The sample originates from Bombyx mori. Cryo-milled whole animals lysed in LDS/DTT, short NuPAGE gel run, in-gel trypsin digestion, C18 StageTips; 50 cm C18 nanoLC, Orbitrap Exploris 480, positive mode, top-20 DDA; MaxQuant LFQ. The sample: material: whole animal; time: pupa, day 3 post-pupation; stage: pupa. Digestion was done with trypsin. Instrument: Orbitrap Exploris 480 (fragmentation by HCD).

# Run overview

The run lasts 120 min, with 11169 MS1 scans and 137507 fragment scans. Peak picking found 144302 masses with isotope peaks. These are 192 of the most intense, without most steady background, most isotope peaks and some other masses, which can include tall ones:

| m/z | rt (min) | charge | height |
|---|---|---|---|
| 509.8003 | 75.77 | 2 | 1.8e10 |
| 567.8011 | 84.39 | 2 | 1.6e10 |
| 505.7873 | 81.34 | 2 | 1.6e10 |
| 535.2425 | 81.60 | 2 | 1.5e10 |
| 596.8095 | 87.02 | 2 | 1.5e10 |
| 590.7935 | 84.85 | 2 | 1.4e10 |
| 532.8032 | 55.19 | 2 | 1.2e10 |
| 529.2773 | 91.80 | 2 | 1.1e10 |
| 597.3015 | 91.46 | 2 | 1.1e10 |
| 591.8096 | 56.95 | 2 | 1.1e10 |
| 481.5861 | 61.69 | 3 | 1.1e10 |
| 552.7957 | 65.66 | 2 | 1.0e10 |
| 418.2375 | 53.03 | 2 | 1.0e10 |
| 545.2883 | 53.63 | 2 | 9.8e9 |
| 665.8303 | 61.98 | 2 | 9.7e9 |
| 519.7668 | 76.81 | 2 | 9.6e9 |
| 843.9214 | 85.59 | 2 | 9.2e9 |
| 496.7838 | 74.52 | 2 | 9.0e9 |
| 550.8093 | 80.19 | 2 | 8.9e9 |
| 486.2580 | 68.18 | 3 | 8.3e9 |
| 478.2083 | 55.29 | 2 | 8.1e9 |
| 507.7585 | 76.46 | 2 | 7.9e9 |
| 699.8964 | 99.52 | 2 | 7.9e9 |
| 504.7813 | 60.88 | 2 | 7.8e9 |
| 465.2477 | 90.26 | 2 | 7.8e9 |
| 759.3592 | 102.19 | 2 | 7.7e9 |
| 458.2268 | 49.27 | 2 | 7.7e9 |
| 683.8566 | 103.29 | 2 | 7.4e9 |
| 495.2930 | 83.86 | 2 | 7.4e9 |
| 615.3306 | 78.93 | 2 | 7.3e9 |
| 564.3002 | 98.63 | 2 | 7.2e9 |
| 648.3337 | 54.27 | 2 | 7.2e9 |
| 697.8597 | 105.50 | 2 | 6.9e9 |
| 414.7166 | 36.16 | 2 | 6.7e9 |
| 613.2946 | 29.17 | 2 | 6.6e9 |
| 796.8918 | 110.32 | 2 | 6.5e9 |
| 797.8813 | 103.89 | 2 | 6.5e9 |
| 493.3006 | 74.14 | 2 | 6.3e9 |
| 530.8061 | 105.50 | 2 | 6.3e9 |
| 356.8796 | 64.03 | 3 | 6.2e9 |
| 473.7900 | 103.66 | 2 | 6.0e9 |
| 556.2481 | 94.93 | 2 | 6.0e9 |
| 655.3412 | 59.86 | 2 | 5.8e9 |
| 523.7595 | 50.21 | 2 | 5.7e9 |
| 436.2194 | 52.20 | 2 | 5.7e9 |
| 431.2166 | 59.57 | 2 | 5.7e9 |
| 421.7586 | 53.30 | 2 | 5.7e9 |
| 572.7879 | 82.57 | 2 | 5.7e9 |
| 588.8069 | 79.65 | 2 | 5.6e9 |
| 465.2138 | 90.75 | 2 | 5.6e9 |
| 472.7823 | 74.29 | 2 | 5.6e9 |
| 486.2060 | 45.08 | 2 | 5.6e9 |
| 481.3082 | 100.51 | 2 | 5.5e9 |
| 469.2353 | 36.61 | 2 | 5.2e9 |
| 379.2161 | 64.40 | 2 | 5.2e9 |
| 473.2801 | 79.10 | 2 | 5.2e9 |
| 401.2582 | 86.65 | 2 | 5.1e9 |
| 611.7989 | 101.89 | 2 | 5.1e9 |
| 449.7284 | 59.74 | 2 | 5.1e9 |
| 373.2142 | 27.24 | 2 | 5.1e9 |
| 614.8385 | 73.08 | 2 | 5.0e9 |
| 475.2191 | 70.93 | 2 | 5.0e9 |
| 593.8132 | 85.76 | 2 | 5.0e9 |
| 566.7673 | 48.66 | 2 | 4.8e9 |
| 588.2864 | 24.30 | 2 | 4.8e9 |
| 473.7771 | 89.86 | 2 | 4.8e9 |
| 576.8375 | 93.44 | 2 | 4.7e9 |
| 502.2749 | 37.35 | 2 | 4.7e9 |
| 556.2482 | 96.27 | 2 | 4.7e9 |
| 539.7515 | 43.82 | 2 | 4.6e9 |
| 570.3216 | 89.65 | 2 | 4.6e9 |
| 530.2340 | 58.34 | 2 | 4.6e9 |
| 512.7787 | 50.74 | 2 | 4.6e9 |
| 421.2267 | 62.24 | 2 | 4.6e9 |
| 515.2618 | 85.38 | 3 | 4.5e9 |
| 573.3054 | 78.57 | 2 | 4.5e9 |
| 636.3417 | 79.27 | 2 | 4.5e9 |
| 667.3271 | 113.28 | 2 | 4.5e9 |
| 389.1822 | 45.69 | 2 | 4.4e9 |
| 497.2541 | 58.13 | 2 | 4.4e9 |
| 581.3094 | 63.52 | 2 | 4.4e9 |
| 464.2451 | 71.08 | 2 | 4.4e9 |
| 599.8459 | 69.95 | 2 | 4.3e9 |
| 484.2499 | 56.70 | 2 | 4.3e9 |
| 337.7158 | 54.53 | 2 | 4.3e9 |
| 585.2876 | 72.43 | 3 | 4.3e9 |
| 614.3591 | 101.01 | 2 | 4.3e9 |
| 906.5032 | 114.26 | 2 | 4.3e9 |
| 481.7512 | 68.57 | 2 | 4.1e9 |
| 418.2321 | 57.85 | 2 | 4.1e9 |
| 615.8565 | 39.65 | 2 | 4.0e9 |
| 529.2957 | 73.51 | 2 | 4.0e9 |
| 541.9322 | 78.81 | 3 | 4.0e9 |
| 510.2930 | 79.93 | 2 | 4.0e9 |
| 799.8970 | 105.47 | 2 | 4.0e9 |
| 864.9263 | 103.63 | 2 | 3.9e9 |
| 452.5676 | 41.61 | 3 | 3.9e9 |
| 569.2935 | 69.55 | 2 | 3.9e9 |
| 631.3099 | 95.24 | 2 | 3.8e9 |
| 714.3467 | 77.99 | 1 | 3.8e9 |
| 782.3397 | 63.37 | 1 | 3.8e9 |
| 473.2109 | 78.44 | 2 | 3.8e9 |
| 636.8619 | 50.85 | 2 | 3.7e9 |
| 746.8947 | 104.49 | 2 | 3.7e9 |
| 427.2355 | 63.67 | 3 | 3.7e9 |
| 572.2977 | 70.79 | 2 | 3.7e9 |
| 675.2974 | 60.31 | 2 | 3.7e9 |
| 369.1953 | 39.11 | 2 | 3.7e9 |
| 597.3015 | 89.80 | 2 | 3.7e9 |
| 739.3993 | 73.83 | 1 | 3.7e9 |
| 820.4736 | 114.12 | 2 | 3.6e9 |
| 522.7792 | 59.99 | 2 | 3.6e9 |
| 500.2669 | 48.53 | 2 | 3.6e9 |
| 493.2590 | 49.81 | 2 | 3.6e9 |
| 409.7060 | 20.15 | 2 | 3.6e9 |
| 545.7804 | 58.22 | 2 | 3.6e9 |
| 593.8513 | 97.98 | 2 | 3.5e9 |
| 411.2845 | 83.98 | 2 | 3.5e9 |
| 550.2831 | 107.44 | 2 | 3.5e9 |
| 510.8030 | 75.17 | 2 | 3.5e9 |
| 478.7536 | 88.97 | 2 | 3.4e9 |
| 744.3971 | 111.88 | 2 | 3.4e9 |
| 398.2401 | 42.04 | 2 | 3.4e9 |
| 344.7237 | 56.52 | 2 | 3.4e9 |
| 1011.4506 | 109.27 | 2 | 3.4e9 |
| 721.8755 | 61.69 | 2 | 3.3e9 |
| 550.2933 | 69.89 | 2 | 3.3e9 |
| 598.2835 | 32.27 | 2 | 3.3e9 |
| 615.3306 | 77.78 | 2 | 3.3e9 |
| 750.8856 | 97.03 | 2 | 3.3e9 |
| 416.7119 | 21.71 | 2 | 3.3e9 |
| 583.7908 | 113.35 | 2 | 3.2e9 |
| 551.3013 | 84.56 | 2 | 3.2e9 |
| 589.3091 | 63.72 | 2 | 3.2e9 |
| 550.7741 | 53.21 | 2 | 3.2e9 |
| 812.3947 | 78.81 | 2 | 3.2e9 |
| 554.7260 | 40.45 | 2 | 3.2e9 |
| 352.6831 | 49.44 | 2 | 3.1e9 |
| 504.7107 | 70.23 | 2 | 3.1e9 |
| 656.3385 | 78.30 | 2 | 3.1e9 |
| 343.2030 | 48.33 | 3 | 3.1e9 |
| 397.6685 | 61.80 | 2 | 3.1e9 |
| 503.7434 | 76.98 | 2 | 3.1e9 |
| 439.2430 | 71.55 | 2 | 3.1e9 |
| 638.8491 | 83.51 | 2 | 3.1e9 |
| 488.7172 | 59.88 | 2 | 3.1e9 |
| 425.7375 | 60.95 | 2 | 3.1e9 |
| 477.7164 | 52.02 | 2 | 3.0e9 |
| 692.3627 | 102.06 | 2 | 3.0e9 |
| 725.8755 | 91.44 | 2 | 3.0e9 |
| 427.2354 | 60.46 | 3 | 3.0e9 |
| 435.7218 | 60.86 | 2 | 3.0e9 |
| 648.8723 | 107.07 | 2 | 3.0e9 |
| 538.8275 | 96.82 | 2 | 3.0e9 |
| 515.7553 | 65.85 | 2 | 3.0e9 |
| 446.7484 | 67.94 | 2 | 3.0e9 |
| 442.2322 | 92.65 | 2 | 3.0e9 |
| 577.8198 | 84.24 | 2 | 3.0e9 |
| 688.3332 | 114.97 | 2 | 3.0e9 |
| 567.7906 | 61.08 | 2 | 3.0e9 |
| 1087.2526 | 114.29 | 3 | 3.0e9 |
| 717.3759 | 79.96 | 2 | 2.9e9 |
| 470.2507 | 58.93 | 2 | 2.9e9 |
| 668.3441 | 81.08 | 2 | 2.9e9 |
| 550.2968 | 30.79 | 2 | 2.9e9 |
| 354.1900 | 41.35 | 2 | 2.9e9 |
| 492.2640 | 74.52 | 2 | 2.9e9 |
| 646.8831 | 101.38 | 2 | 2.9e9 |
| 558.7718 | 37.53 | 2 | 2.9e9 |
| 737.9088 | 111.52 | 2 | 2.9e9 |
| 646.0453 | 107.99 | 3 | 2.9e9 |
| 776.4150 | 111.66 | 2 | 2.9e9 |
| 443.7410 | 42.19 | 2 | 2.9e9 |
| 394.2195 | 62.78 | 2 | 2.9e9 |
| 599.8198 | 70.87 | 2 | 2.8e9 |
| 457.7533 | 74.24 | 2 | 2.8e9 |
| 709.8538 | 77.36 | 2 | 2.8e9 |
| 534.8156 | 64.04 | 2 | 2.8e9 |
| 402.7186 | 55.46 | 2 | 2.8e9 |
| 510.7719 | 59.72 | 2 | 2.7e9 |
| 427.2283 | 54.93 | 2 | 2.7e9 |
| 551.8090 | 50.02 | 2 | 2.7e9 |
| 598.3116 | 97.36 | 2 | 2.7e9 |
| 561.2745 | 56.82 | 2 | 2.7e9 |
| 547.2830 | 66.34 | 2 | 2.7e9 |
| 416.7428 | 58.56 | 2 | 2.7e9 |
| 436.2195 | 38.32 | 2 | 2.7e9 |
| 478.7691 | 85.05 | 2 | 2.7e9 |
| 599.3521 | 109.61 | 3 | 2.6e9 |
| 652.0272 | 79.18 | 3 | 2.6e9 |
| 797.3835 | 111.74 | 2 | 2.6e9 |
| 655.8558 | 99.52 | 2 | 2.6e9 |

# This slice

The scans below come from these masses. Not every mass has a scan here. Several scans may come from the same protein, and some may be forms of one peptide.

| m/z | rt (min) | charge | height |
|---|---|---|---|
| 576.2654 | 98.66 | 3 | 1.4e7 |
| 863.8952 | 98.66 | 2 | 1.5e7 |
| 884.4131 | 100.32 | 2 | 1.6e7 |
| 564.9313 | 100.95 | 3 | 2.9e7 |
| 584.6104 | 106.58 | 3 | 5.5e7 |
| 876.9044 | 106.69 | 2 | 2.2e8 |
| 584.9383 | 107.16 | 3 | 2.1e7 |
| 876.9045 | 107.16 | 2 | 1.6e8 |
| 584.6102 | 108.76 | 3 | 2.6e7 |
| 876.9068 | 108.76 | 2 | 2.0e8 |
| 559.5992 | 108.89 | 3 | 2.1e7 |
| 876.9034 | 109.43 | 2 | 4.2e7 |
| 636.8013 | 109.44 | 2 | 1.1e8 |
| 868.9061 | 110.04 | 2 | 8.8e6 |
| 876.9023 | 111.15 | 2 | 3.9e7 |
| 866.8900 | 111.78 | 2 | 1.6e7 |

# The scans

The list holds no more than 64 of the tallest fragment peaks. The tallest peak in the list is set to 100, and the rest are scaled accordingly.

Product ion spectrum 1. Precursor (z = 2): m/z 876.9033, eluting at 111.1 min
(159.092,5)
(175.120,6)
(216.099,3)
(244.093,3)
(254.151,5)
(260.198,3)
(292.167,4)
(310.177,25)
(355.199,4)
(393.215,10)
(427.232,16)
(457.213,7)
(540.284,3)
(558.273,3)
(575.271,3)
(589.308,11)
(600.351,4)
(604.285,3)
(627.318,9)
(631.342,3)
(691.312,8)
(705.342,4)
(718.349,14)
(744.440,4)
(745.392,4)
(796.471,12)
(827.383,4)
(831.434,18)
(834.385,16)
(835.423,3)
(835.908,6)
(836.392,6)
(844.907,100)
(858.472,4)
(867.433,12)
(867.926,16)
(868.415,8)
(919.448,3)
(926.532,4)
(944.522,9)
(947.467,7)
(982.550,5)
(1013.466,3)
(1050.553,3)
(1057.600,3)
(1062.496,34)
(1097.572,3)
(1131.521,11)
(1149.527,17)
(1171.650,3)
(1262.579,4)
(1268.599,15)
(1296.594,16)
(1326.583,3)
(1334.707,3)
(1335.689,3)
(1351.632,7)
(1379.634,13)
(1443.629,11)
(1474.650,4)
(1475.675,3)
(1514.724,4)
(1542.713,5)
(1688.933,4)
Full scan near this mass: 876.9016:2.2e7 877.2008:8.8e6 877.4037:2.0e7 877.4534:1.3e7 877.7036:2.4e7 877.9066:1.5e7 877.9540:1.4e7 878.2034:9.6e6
Ion assignments:
- 310.18: y2 +YK
- 457.21: y3 +M[+15.9949]
- 604.29: y4 +F
- 691.31: y5 +S
- 1326.58: y10
- 427.23: b3 +[+42.0106]-RLD
- 558.27: b4 +M
- 705.34: b5 +F
- 834.39: b6 +E
- 947.47: b7 +L
- 1062.50: b8 +D
- 1149.53: b9 +S
- 575.27: b9 2+
- 1296.59: b10 +F
- 1443.63: b11 +M[+15.9949]
- 292.17: y2-H2O
- 393.22: y3-CH4SO
- 540.28: y4-CH4SO
- 627.32: y5-CH4SO
- 1262.58: y10-CH4SO
- 1131.52: b9-H2O
- 1379.63: b11-CH4SO
- 1268.60: a10
- 844.91: p-CH4SO 2+
Sequence: [+42.0106]-RLDMFELDSFM[+15.9949]YK (confidence 70%)

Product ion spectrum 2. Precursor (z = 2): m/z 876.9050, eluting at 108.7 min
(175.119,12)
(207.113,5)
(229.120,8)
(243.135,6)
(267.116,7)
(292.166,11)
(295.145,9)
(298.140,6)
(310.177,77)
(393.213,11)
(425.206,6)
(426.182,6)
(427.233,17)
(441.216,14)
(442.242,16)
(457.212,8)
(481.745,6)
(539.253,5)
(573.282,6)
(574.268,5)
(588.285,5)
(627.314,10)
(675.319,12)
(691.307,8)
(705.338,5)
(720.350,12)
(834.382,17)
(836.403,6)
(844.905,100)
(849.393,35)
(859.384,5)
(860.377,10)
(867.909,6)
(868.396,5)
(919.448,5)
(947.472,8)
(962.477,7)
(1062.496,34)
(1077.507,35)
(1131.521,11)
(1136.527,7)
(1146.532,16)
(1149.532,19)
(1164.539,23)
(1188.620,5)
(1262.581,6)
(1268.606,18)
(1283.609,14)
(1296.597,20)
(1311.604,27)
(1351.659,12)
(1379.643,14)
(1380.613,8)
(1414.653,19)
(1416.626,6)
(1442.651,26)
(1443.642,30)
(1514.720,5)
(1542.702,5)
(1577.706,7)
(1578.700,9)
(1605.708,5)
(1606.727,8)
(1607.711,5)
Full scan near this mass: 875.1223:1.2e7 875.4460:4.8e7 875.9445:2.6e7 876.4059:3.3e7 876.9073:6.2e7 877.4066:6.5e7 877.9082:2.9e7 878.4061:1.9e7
Ion assignments:
- 310.18: y2 +YK
- 457.21: y3 +M[+15.9949]
- 691.31: y5 +SF
- 427.23: b3 +[+42.0106]-RLD
- 705.34: b5 +MF
- 834.38: b6 +E
- 947.47: b7 +L
- 1062.50: b8 +D
- 1149.53: b9 +S
- 1296.60: b10 +F
- 1443.64: b11 +M[+15.9949]
- 292.17: y2-H2O
- 393.21: y3-CH4SO
- 627.31: y5-CH4SO
- 1262.58: y10-CH4SO
- 1131.52: b9-H2O
- 1379.64: b11-CH4SO
- 1542.70: b12-CH4SO
- 1268.61: a10
- 844.91: p-CH4SO 2+
- 867.91: p-H2O 2+
- 868.40: p-NH3 2+
Sequence: [+42.0106]-RLDMFELDSFM[+15.9949]YK (confidence 60%)

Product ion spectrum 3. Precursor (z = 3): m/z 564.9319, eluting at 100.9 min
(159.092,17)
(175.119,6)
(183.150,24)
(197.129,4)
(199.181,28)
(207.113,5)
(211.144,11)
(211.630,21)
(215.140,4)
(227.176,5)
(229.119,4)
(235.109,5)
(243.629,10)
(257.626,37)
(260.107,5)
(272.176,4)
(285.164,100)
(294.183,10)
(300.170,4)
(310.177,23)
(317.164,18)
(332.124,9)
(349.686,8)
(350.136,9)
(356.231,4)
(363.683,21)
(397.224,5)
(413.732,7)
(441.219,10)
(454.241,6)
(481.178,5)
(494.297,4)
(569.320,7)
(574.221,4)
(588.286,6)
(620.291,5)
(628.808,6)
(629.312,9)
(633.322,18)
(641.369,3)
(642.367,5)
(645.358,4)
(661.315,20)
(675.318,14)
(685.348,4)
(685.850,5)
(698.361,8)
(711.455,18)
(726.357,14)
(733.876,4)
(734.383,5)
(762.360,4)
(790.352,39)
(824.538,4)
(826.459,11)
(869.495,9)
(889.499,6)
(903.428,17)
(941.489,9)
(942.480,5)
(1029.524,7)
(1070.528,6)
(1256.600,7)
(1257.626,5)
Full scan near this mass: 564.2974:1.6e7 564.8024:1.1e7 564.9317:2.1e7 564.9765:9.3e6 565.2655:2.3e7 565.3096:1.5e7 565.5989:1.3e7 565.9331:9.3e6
Ion assignments:
- 310.18: y2 +YK
- 441.22: y3 +M
- 588.29: y4 +F
- 675.32: y5 +S
- 257.63: b4 2+
- 661.32: b5 +F
- 790.35: b6 +E
- 903.43: b7 +L
- 726.36: b6-CH4SO
- 633.32: a5
- 762.36: a6
- 332.12: DSF-H2O internal
- 350.14: DSF internal
- 481.18: DSFM internal
Sequence: RLD[-18.0106]M[+15.9949]FELDSFMYK (confidence 85%)

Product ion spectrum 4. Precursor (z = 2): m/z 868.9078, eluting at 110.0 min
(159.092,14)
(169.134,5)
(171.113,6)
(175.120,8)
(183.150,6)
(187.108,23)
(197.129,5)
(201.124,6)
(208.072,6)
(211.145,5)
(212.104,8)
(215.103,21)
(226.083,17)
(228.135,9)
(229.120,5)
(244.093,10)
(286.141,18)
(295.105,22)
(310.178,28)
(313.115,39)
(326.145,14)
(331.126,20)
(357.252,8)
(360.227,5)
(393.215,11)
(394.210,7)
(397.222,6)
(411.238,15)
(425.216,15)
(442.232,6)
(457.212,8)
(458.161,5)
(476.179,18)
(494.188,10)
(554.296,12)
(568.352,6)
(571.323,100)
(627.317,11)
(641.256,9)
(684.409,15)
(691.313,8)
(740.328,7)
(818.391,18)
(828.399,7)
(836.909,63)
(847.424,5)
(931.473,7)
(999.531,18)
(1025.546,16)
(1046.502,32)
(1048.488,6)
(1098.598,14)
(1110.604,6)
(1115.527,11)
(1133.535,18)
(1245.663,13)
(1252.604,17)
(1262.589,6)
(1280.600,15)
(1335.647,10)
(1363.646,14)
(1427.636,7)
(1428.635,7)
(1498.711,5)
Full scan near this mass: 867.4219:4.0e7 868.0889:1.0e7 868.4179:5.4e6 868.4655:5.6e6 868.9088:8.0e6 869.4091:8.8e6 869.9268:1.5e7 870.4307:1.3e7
Ion assignments:
- 310.18: y2 +YK
- 457.21: y3 +M[+15.9949]
- 691.31: y5 +SF
- 411.24: b3 +[+26.0157]-RLD
- 818.39: b6 +MFE
- 931.47: b7 +L
- 1046.50: b8 +D
- 1133.54: b9 +S
- 1280.60: b10 +F
- 1427.64: b11 +M[+15.9949]
- 393.22: y3-CH4SO
- 627.32: y5-CH4SO
- 394.21: b3-NH3
- 1115.53: b9-H2O
- 1262.59: b10-H2O
- 1363.65: b11-CH4SO
- 1252.60: a10
- 836.91: p-CH4SO 2+
- 1428.64: b11 isotope
Sequence: [+26.0157]-RLDMFELDSFM[+15.9949]YK (confidence 65%)

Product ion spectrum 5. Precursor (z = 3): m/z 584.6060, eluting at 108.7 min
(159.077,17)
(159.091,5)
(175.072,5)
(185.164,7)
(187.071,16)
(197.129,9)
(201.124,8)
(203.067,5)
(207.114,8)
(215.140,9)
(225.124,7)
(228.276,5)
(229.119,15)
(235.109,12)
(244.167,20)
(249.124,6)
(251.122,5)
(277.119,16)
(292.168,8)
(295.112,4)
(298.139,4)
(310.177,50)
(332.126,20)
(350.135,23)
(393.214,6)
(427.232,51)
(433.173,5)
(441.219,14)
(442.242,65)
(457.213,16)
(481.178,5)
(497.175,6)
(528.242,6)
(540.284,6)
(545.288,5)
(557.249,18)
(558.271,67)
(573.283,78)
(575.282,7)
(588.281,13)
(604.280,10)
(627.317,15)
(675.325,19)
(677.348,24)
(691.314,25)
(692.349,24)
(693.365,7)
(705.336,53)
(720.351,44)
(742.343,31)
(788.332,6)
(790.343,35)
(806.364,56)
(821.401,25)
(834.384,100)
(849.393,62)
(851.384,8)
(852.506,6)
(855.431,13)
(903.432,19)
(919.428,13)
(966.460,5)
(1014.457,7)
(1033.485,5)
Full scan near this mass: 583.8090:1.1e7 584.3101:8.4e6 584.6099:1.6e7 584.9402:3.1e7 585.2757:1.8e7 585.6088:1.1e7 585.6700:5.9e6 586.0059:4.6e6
Ion assignments:
- 310.18: y2 +YK
- 441.22: y3 +M
- 588.28: y4 +F
- 675.33: y5 +S
- 790.34: y6 +D
- 903.43: y7 +L
- 442.24: b3 +[+57.0215]-RLD
- 573.28: b4 +M
- 720.35: b5 +F
- 849.39: b6 +E
- 292.17: y2-H2O
- 1014.46: y8-H2O
- 545.29: a4
- 821.40: a6
- 332.13: DSF-H2O internal
- 350.14: DSF internal
- 481.18: DSFM internal
Sequence: [+57.0215]-RLDMFELDSFMYK (confidence 35%)

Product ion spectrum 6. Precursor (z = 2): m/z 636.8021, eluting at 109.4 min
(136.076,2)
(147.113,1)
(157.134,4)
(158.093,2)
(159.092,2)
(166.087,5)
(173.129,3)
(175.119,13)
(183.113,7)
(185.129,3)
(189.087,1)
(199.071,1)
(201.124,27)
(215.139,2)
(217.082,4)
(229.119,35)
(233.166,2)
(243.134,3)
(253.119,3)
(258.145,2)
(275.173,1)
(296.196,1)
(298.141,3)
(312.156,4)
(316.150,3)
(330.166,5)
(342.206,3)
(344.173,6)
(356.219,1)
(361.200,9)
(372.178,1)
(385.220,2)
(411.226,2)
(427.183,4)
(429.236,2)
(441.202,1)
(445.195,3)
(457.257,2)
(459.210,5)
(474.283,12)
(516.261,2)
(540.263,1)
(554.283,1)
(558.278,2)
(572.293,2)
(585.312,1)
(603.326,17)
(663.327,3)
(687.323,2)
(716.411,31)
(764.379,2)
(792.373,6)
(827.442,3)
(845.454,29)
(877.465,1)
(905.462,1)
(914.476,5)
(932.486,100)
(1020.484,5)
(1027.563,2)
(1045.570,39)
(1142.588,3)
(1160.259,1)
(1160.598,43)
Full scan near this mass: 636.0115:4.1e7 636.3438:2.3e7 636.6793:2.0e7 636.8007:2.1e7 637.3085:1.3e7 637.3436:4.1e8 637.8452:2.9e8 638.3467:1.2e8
Ion assignments: no assignments
Sequence: no peptide assigned

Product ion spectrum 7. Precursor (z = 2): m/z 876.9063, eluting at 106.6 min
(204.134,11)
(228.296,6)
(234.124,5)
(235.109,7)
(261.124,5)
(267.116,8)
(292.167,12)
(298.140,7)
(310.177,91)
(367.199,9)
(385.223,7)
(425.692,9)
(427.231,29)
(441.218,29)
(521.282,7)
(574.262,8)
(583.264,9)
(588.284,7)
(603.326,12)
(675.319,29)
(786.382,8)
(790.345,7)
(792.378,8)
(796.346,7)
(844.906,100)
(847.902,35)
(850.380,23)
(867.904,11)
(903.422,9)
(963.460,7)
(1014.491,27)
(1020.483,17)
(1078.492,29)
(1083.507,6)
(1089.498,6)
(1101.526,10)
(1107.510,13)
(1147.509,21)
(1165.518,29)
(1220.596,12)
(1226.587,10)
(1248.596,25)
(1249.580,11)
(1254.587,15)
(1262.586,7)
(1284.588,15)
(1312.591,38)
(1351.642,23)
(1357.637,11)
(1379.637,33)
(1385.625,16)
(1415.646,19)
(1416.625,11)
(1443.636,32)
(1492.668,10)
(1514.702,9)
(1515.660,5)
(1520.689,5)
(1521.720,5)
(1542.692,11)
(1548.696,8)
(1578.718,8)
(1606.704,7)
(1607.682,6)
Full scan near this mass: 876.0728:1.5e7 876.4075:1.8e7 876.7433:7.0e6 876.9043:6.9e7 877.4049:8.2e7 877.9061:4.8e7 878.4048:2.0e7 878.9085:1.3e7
Against scan 3, this peptide measures about 60.02 Da heavier. Shared peaks include that scan's y2, y3, y4 and y5. Moved by the same mass: that scan's b6 to 850.38, b7 to 963.46.
Ion assignments:
- 310.18: y2 +YK
- 441.22: y3 +M
- 588.28: y4 +F
- 675.32: y5 +S
- 790.35: y6 +D
- 903.42: y7 +L
- 427.23: b3 +[+42.0106]-RLD
- 574.26: b4 +M[+15.9949]
- 850.38: b6 +FE
- 425.69: b6 2+
- 963.46: b7 +L
- 1078.49: b8 +D
- 1165.52: b9 +S
- 583.26: b9 2+
- 1312.59: b10 +F
- 1443.64: b11 +M
- 1606.70: b12 +Y
- 292.17: y2-H2O
- 1262.59: y10-CH4SO
- 786.38: b6-CH4SO
- 1014.49: b8-CH4SO
- 1101.53: b9-CH4SO
- 1147.51: b9-H2O
- 1248.60: b10-CH4SO
- 1379.64: b11-CH4SO
- 1542.69: b12-CH4SO
- 1284.59: a10
- 1415.65: a11
- 844.91: p-CH4SO 2+
- 867.90: p-H2O 2+
- 235.11: SF internal
Sequence: [+42.0106]-RLDM[+15.9949]FELDSFMYK (confidence 70%)

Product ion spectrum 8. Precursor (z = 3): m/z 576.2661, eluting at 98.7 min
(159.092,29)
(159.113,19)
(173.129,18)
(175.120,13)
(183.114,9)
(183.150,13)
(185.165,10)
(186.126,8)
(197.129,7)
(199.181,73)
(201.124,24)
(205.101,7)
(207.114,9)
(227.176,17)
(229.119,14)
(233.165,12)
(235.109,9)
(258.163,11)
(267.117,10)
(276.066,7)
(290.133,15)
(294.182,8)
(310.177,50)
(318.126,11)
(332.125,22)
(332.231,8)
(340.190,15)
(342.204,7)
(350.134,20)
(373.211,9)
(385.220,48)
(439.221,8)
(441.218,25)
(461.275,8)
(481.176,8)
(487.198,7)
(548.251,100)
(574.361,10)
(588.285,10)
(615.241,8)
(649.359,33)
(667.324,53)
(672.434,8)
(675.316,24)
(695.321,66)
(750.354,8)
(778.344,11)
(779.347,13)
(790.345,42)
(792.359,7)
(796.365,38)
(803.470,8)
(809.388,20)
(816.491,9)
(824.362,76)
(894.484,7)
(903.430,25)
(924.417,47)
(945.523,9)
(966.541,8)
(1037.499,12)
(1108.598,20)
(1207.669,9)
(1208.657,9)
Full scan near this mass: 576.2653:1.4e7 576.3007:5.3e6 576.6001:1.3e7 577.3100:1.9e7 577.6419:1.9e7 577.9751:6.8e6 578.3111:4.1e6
Against scan 3, this peptide measures about 34.00 Da heavier. Shared peaks include that scan's y2, y3, y4 and y5. Shifted by that mass: scan 3's b5 to 695.32, b6 to 824.36.
Ion assignments:
- 310.18: y2 +YK
- 441.22: y3 +M
- 588.29: y4 +F
- 675.32: y5 +S
- 790.35: y6 +D
- 903.43: y7 +L
- 385.22: b3 +RLD
- 548.25: b4 +M[+31.9898]
- 695.32: b5 +F
- 824.36: b6 +E
- 667.32: a5
- 796.37: a6
- 332.13: DSF-H2O internal
- 350.13: DSF internal
- 481.18: DSFM internal
Sequence: RLDM[+31.9898]FELDSFMYK (confidence 90%)

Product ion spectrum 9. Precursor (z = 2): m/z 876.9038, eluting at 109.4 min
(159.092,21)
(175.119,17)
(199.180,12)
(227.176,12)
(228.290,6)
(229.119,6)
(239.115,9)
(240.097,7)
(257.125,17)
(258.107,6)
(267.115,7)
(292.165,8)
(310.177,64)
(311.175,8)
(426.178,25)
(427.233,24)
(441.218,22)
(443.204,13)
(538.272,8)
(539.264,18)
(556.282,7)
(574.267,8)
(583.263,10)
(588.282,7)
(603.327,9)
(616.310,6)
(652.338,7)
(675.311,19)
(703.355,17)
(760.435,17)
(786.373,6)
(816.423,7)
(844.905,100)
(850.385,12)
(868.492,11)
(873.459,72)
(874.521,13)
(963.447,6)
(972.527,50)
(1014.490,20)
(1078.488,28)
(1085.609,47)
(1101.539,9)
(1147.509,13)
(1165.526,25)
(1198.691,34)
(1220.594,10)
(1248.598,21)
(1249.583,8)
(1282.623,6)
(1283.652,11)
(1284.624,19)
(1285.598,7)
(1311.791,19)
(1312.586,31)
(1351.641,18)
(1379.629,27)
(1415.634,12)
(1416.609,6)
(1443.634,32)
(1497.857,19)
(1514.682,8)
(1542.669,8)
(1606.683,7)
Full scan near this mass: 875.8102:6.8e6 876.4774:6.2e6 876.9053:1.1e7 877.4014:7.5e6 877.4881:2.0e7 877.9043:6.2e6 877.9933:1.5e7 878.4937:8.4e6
Relative to scan 3, this peptide measures about 60.02 Da heavier. The peaks in common include that scan's y2, y3, y4 and y5. Shifted by that mass: scan 3's b6 to 850.39, b7 to 963.45.
Ion assignments:
- 310.18: y2 +YK
- 441.22: y3 +M
- 588.28: y4 +F
- 675.31: y5 +S
- 427.23: b3 +[+42.0106]-RLD
- 574.27: b4 +M[+15.9949]
- 850.39: b6 +FE
- 963.45: b7 +L
- 1078.49: b8 +D
- 1165.53: b9 +S
- 583.26: b9 2+
- 1312.59: b10 +F
- 1443.63: b11 +M
- 1606.68: b12 +Y
- 292.17: y2-H2O
- 443.20: y7-H2O 2+
- 1014.49: b8-CH4SO
- 1147.51: b9-H2O
- 1248.60: b10-CH4SO
- 1379.63: b11-CH4SO
- 1415.63: a11
- 844.91: p-CH4SO 2+
Sequence: [+42.0106]-RLDM[+15.9949]FELDSFMYK (confidence 55%)

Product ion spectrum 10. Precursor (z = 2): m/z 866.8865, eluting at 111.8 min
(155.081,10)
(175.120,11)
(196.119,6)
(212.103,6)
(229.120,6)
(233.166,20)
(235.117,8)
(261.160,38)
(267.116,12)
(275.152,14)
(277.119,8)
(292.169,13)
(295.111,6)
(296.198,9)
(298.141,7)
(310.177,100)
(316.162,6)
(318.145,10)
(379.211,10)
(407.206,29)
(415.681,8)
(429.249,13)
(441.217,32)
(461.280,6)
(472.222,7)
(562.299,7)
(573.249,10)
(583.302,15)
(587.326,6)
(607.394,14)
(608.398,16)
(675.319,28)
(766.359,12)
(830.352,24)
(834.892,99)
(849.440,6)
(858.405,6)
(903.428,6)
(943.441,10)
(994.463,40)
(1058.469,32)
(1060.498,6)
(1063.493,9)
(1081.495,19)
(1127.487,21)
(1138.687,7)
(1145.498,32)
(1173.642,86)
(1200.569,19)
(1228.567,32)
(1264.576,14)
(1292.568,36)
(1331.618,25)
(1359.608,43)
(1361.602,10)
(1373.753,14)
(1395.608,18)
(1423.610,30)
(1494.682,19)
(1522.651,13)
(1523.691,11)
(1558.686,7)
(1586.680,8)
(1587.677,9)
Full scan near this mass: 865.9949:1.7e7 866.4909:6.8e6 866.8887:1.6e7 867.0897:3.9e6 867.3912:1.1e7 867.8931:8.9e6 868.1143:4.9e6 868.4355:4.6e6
Compared with scan 3, this peptide measures about 39.98 Da heavier. Shared peaks include that scan's y2, y3 and y5. Moved by the same mass: that scan's b6 to 830.35.
Ion assignments:
- 310.18: y2 +YK
- 441.22: y3 +M
- 675.32: y5 +SF
- 903.43: y7 +LD
- 407.21: b3 +RLD[+21.9819]
- 830.35: b6 +M[+15.9949]FE
- 415.68: b6 2+
- 943.44: b7 +L
- 472.22: b7 2+
- 1058.47: b8 +D
- 1145.50: b9 +S
- 573.25: b9 2+
- 1292.57: b10 +F
- 1423.61: b11 +M
- 1586.68: b12 +Y
- 292.17: y2-H2O
- 1558.69: y12-H2O
- 766.36: b6-CH4SO
- 994.46: b8-CH4SO
- 1081.50: b9-CH4SO
- 1127.49: b9-H2O
- 1228.57: b10-CH4SO
- 1359.61: b11-CH4SO
- 379.21: a3
- 1264.58: a10
- 1395.61: a11
- 834.89: p-CH4SO 2+
- 1587.68: b12 isotope
Sequence: RLDM[+15.9949]FELDSFMYK + a sodium ion in place of a proton (+21.982 Da) (site open) (confidence 90%)

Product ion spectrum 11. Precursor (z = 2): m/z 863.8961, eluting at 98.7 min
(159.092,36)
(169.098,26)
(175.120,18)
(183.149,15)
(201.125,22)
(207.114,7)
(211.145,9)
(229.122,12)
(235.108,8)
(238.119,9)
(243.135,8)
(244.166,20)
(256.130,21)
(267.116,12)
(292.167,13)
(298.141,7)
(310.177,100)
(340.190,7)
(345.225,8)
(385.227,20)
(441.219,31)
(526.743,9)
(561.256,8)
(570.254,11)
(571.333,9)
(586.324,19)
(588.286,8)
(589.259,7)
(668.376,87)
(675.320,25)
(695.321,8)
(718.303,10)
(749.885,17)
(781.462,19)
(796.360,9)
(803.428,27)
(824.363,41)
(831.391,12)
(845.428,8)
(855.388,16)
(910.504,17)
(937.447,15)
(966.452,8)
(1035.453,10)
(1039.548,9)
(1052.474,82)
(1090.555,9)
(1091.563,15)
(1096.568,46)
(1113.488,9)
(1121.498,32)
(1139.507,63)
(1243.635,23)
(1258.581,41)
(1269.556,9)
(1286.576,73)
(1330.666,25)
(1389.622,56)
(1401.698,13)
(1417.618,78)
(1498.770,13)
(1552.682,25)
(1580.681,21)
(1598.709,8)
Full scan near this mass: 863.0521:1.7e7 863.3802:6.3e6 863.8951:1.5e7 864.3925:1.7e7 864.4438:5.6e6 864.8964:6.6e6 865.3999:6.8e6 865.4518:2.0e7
Same neutral mass as scan 8, in a different charge state and at about the same time. The peaks in common include scan 8's b5, b6, y2, y3, y4 and y5.
Ion assignments:
- 310.18: y2 +YK
- 441.22: y3 +M
- 588.29: y4 +F
- 675.32: y5 +S
- 695.32: b5
- 824.36: b6 +E
- 937.45: b7 +L
- 1052.47: b8 +D
- 526.74: b8 2+
- 1139.51: b9 +S
- 570.25: b9 2+
- 1286.58: b10 +F
- 1417.62: b11 +M
- 1580.68: b12 +Y
- 292.17: y2-H2O
- 1552.68: y12-H2O
- 1035.45: b8-NH3
- 1121.50: b9-H2O
- 561.26: b9-H2O 2+
- 1269.56: b10-NH3
- 1258.58: a10
- 1389.62: a11
- 855.39: p-NH3 2+
- 207.11: SF-CO internal
- 235.11: SF internal
- 243.14: EL internal
Sequence: RLDM[+31.9898]FELDSFMYK (confidence 90%)

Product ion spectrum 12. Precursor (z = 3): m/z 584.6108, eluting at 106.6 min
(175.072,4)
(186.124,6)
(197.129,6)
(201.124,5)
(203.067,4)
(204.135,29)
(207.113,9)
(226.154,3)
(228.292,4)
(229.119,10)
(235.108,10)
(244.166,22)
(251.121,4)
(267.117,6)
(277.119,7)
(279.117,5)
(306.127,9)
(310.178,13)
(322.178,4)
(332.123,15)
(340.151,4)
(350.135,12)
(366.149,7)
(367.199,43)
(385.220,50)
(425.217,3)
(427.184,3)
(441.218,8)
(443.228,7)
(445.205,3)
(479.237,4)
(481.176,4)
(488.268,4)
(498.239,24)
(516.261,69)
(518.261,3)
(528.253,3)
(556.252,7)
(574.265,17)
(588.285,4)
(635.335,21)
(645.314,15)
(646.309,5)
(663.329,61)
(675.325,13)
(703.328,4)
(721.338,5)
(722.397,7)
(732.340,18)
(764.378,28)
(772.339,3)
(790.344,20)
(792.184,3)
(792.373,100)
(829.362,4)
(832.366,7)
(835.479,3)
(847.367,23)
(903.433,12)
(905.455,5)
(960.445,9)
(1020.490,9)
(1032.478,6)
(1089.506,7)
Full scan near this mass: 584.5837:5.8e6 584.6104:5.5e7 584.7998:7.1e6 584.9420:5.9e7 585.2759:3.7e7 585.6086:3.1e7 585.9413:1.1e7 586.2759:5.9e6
Ion assignments: no assignments
Sequence: no peptide assigned

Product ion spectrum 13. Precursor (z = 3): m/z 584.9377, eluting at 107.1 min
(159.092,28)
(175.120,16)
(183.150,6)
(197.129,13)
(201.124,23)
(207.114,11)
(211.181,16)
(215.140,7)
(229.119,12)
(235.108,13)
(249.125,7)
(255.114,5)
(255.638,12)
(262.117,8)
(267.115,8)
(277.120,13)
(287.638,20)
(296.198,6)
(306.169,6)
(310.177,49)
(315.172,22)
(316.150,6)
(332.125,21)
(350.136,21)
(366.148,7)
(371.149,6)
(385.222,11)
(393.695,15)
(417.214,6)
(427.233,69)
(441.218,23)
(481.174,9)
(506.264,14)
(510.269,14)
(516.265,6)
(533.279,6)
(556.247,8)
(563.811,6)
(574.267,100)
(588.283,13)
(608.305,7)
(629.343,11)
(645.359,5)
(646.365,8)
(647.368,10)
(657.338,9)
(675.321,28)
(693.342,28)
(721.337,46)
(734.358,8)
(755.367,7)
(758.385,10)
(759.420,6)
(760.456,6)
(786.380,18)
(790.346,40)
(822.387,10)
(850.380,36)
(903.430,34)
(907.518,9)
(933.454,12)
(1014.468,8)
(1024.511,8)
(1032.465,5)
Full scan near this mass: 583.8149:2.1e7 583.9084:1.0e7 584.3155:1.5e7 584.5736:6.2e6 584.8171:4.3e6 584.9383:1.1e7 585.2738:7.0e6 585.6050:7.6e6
Relative to scan 10, the neutral mass is about 20.03 Da heavier. Recurring here: that scan's y2, y3, y5 and y7. Moved by the same mass: scan 10's b3 to 427.23, b6 to 850.38.
Ion assignments:
- 310.18: y2 +YK
- 441.22: y3 +M
- 588.28: y4 +F
- 675.32: y5 +S
- 790.35: y6 +D
- 903.43: y7 +L
- 1032.47: y8 +E
- 427.23: b3 +[+42.0106]-RLD
- 574.27: b4 +M[+15.9949]
- 287.64: b4 2+
- 721.34: b5 +F
- 850.38: b6 +E
- 1014.47: y8-H2O
- 510.27: b4-CH4SO
- 657.34: b5-CH4SO
- 786.38: b6-CH4SO
- 693.34: a5
- 822.39: a6
- 201.12: LD-CO internal
- 207.11: SF-CO internal
- 229.12: LD internal
- 235.11: SF internal
- 249.13: FE-CO internal
- 277.12: FE internal
- 316.15: LDS internal
- 332.13: DSF-H2O internal
- 350.14: DSF internal
- 366.15: SFM internal
- 481.17: DSFM internal
Sequence: [+42.0106]-RLDM[+15.9949]FELDSFMYK (confidence 90%)

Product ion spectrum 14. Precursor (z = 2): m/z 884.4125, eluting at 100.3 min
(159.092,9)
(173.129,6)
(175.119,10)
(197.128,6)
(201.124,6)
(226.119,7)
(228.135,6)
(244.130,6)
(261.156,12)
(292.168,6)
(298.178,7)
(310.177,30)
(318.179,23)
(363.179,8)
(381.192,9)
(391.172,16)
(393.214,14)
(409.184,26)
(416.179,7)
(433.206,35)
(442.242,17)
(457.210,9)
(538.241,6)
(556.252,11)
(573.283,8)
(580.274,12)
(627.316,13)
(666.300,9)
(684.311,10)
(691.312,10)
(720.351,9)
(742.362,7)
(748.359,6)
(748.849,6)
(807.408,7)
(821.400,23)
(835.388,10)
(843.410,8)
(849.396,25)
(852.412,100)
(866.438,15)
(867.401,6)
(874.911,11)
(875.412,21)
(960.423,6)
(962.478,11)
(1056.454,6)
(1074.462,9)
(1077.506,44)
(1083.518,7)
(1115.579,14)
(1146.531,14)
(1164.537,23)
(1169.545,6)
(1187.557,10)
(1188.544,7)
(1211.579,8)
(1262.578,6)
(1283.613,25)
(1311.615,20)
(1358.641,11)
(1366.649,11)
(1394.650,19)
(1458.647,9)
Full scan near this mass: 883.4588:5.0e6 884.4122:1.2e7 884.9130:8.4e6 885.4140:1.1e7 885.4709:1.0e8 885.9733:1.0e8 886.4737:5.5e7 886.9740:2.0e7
Ion assignments:
- 310.18: y2 +YK
- 457.21: y3 +M[+15.9949]
- 691.31: y5 +SF
- 442.24: b3 +[+57.0215]-RLD
- 573.28: b4 +M
- 720.35: b5 +F
- 849.40: b6 +E
- 962.48: b7 +L
- 1077.51: b8 +D
- 1164.54: b9 +S
- 1311.62: b10 +F
- 1458.65: b11 +M[+15.9949]
- 292.17: y2-H2O
- 393.21: y3-CH4SO
- 627.32: y5-CH4SO
- 1262.58: y10-CH4SO
- 556.25: b4-NH3
- 1146.53: b9-H2O
- 1394.65: b11-CH4SO
- 821.40: a6
- 1283.61: a10
- 852.41: p-CH4SO 2+
- 875.41: p-H2O 2+
Sequence: [+57.0215]-RLDMFELDSFM[+15.9949]YK (confidence 40%); else RLD[+57.0215]MFELDSFM[+15.9949]YK (confidence 25%)

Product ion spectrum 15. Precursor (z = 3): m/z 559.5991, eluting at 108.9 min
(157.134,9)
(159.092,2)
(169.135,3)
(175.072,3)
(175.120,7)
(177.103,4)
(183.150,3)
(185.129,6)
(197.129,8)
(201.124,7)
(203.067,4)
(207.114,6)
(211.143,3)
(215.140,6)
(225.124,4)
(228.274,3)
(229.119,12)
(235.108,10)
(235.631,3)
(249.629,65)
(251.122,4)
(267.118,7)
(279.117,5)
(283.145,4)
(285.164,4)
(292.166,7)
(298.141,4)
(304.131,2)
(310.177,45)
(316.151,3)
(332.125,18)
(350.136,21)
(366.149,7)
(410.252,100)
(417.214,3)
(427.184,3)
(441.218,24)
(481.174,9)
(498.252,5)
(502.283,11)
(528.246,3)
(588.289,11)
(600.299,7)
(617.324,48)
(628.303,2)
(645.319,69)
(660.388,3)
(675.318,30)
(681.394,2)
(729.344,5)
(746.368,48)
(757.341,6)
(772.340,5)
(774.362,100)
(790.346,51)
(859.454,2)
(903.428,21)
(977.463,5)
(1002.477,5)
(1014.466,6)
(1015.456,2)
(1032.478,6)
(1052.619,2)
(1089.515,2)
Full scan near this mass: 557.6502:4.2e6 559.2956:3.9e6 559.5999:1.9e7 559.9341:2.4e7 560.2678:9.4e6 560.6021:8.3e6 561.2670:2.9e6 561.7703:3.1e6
Relative to scan 3, the neutral mass is about 16.00 Da lighter. Recurring here: scan 3's y2, y3, y4 and y5. Moved by the same mass, divided by the ion's charge: scan 3's b4 2+ to 249.63, b5 to 645.32, b6 to 774.36.
Ion assignments:
- 310.18: y2 +YK
- 441.22: y3 +M
- 588.29: y4 +F
- 675.32: y5 +S
- 790.35: y6 +D
- 903.43: y7 +L
- 1032.48: y8 +E
- 498.25: b4
- 249.63: b4 2+
- 645.32: b5 +F
- 774.36: b6 +E
- 1002.48: b8 +LD
- 1089.52: b9 +S
- 292.17: y2-H2O
- 772.34: y6-H2O
- 1014.47: y8-H2O
- 1015.46: y8-NH3
- 757.34: b6-NH3
- 617.32: a5
- 746.37: a6
- 175.07: DS-CO internal
- 201.12: LD-CO internal
- 203.07: DS internal
- 207.11: SF-CO internal
- 229.12: LD internal
- 235.11: SF internal
- 251.12: MF-CO internal
- 279.12: MF internal
- 298.14: LDS-H2O internal
- 316.15: LDS internal
- 332.13: DSF-H2O internal
- 350.14: DSF internal
- 366.15: SFM internal
- 481.17: DSFM internal
Sequence: RLD[-18.0106]MFELDSFMYK (confidence 80%)

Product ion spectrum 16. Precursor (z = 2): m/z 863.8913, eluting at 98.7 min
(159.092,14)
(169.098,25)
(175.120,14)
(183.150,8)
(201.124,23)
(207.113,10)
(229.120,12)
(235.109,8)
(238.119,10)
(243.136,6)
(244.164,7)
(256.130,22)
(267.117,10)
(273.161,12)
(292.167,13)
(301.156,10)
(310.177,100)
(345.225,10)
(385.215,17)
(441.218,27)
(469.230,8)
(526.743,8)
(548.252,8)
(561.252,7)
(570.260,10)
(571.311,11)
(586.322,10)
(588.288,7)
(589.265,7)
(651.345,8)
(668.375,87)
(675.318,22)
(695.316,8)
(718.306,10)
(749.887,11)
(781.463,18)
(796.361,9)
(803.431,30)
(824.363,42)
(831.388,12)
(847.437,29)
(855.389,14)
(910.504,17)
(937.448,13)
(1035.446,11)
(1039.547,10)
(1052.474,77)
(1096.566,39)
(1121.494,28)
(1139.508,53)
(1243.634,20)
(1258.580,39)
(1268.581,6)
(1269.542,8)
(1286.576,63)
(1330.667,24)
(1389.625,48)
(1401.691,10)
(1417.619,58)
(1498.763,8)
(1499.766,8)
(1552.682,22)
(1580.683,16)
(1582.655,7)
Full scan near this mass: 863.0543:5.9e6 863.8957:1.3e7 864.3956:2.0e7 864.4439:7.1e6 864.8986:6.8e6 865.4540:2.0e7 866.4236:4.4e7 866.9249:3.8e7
Same neutral mass as scan 8, at another charge and at about the same time. Shared peaks include that scan's b4, b5, b6, y2, y3, y4 and y5.
Ion assignments:
- 310.18: y2 +YK
- 441.22: y3 +M
- 588.29: y4 +F
- 675.32: y5 +S
- 548.25: b4
- 695.32: b5 +F
- 824.36: b6 +E
- 937.45: b7 +L
- 469.23: b7 2+
- 1052.47: b8 +D
- 526.74: b8 2+
- 1139.51: b9 +S
- 570.26: b9 2+
- 1286.58: b10 +F
- 1417.62: b11 +M
- 1580.68: b12 +Y
- 292.17: y2-H2O
- 1552.68: y12-H2O
- 1035.45: b8-NH3
- 1121.49: b9-H2O
- 561.25: b9-H2O 2+
- 1269.54: b10-NH3
- 1258.58: a10
- 1389.63: a11
- 855.39: p-NH3 2+
- 201.12: LD-CO internal
- 207.11: SF-CO internal
- 229.12: LD internal
- 235.11: SF internal
- 243.14: EL internal
Sequence: RLDM[+31.9898]FELDSFMYK (confidence 90%)

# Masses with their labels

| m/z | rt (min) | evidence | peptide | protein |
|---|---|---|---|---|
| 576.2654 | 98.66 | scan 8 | RLDM[+31.9898]FELDSFMYK | SP1 |
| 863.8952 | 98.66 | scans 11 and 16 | RLDM[+31.9898]FELDSFMYK | SP1 |
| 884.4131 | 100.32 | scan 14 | [+57.0215]-RLDMFELDSFM[+15.9949]YK (only a guess) | SP1, if the peptide is right |
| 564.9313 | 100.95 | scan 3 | RLD[-18.0106]M[+15.9949]FELDSFMYK | SP1 |
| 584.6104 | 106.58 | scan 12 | no label | - |
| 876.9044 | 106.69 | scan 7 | [+42.0106]-RLDM[+15.9949]FELDSFMYK (uncertain) | SP1, if the peptide is right |
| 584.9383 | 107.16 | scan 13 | [+42.0106]-RLDM[+15.9949]FELDSFMYK | SP1 |
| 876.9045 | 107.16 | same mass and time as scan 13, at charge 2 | [+42.0106]-RLDM[+15.9949]FELDSFMYK | SP1 |
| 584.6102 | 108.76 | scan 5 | [+57.0215]-RLDMFELDSFMYK (only a guess) | SP1, if the peptide is right |
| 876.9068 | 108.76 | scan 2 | [+42.0106]-RLDMFELDSFM[+15.9949]YK (uncertain) | SP1, if the peptide is right |
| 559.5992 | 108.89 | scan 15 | RLD[-18.0106]MFELDSFMYK (uncertain) | SP1, if the peptide is right |
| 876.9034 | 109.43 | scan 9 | [+42.0106]-RLDM[+15.9949]FELDSFMYK (uncertain) | SP1, if the peptide is right |
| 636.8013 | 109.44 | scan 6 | no label | - |
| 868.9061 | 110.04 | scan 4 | [+26.0157]-RLDMFELDSFM[+15.9949]YK (uncertain) | SP1, if the peptide is right |
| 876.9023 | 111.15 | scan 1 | [+42.0106]-RLDMFELDSFM[+15.9949]YK (uncertain) | SP1, if the peptide is right |
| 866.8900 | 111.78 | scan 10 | RLDM[+15.9949]FELDSFMYK, carrying a sodium ion in place of a proton (+21.982 Da) at an undetermined site | SP1 |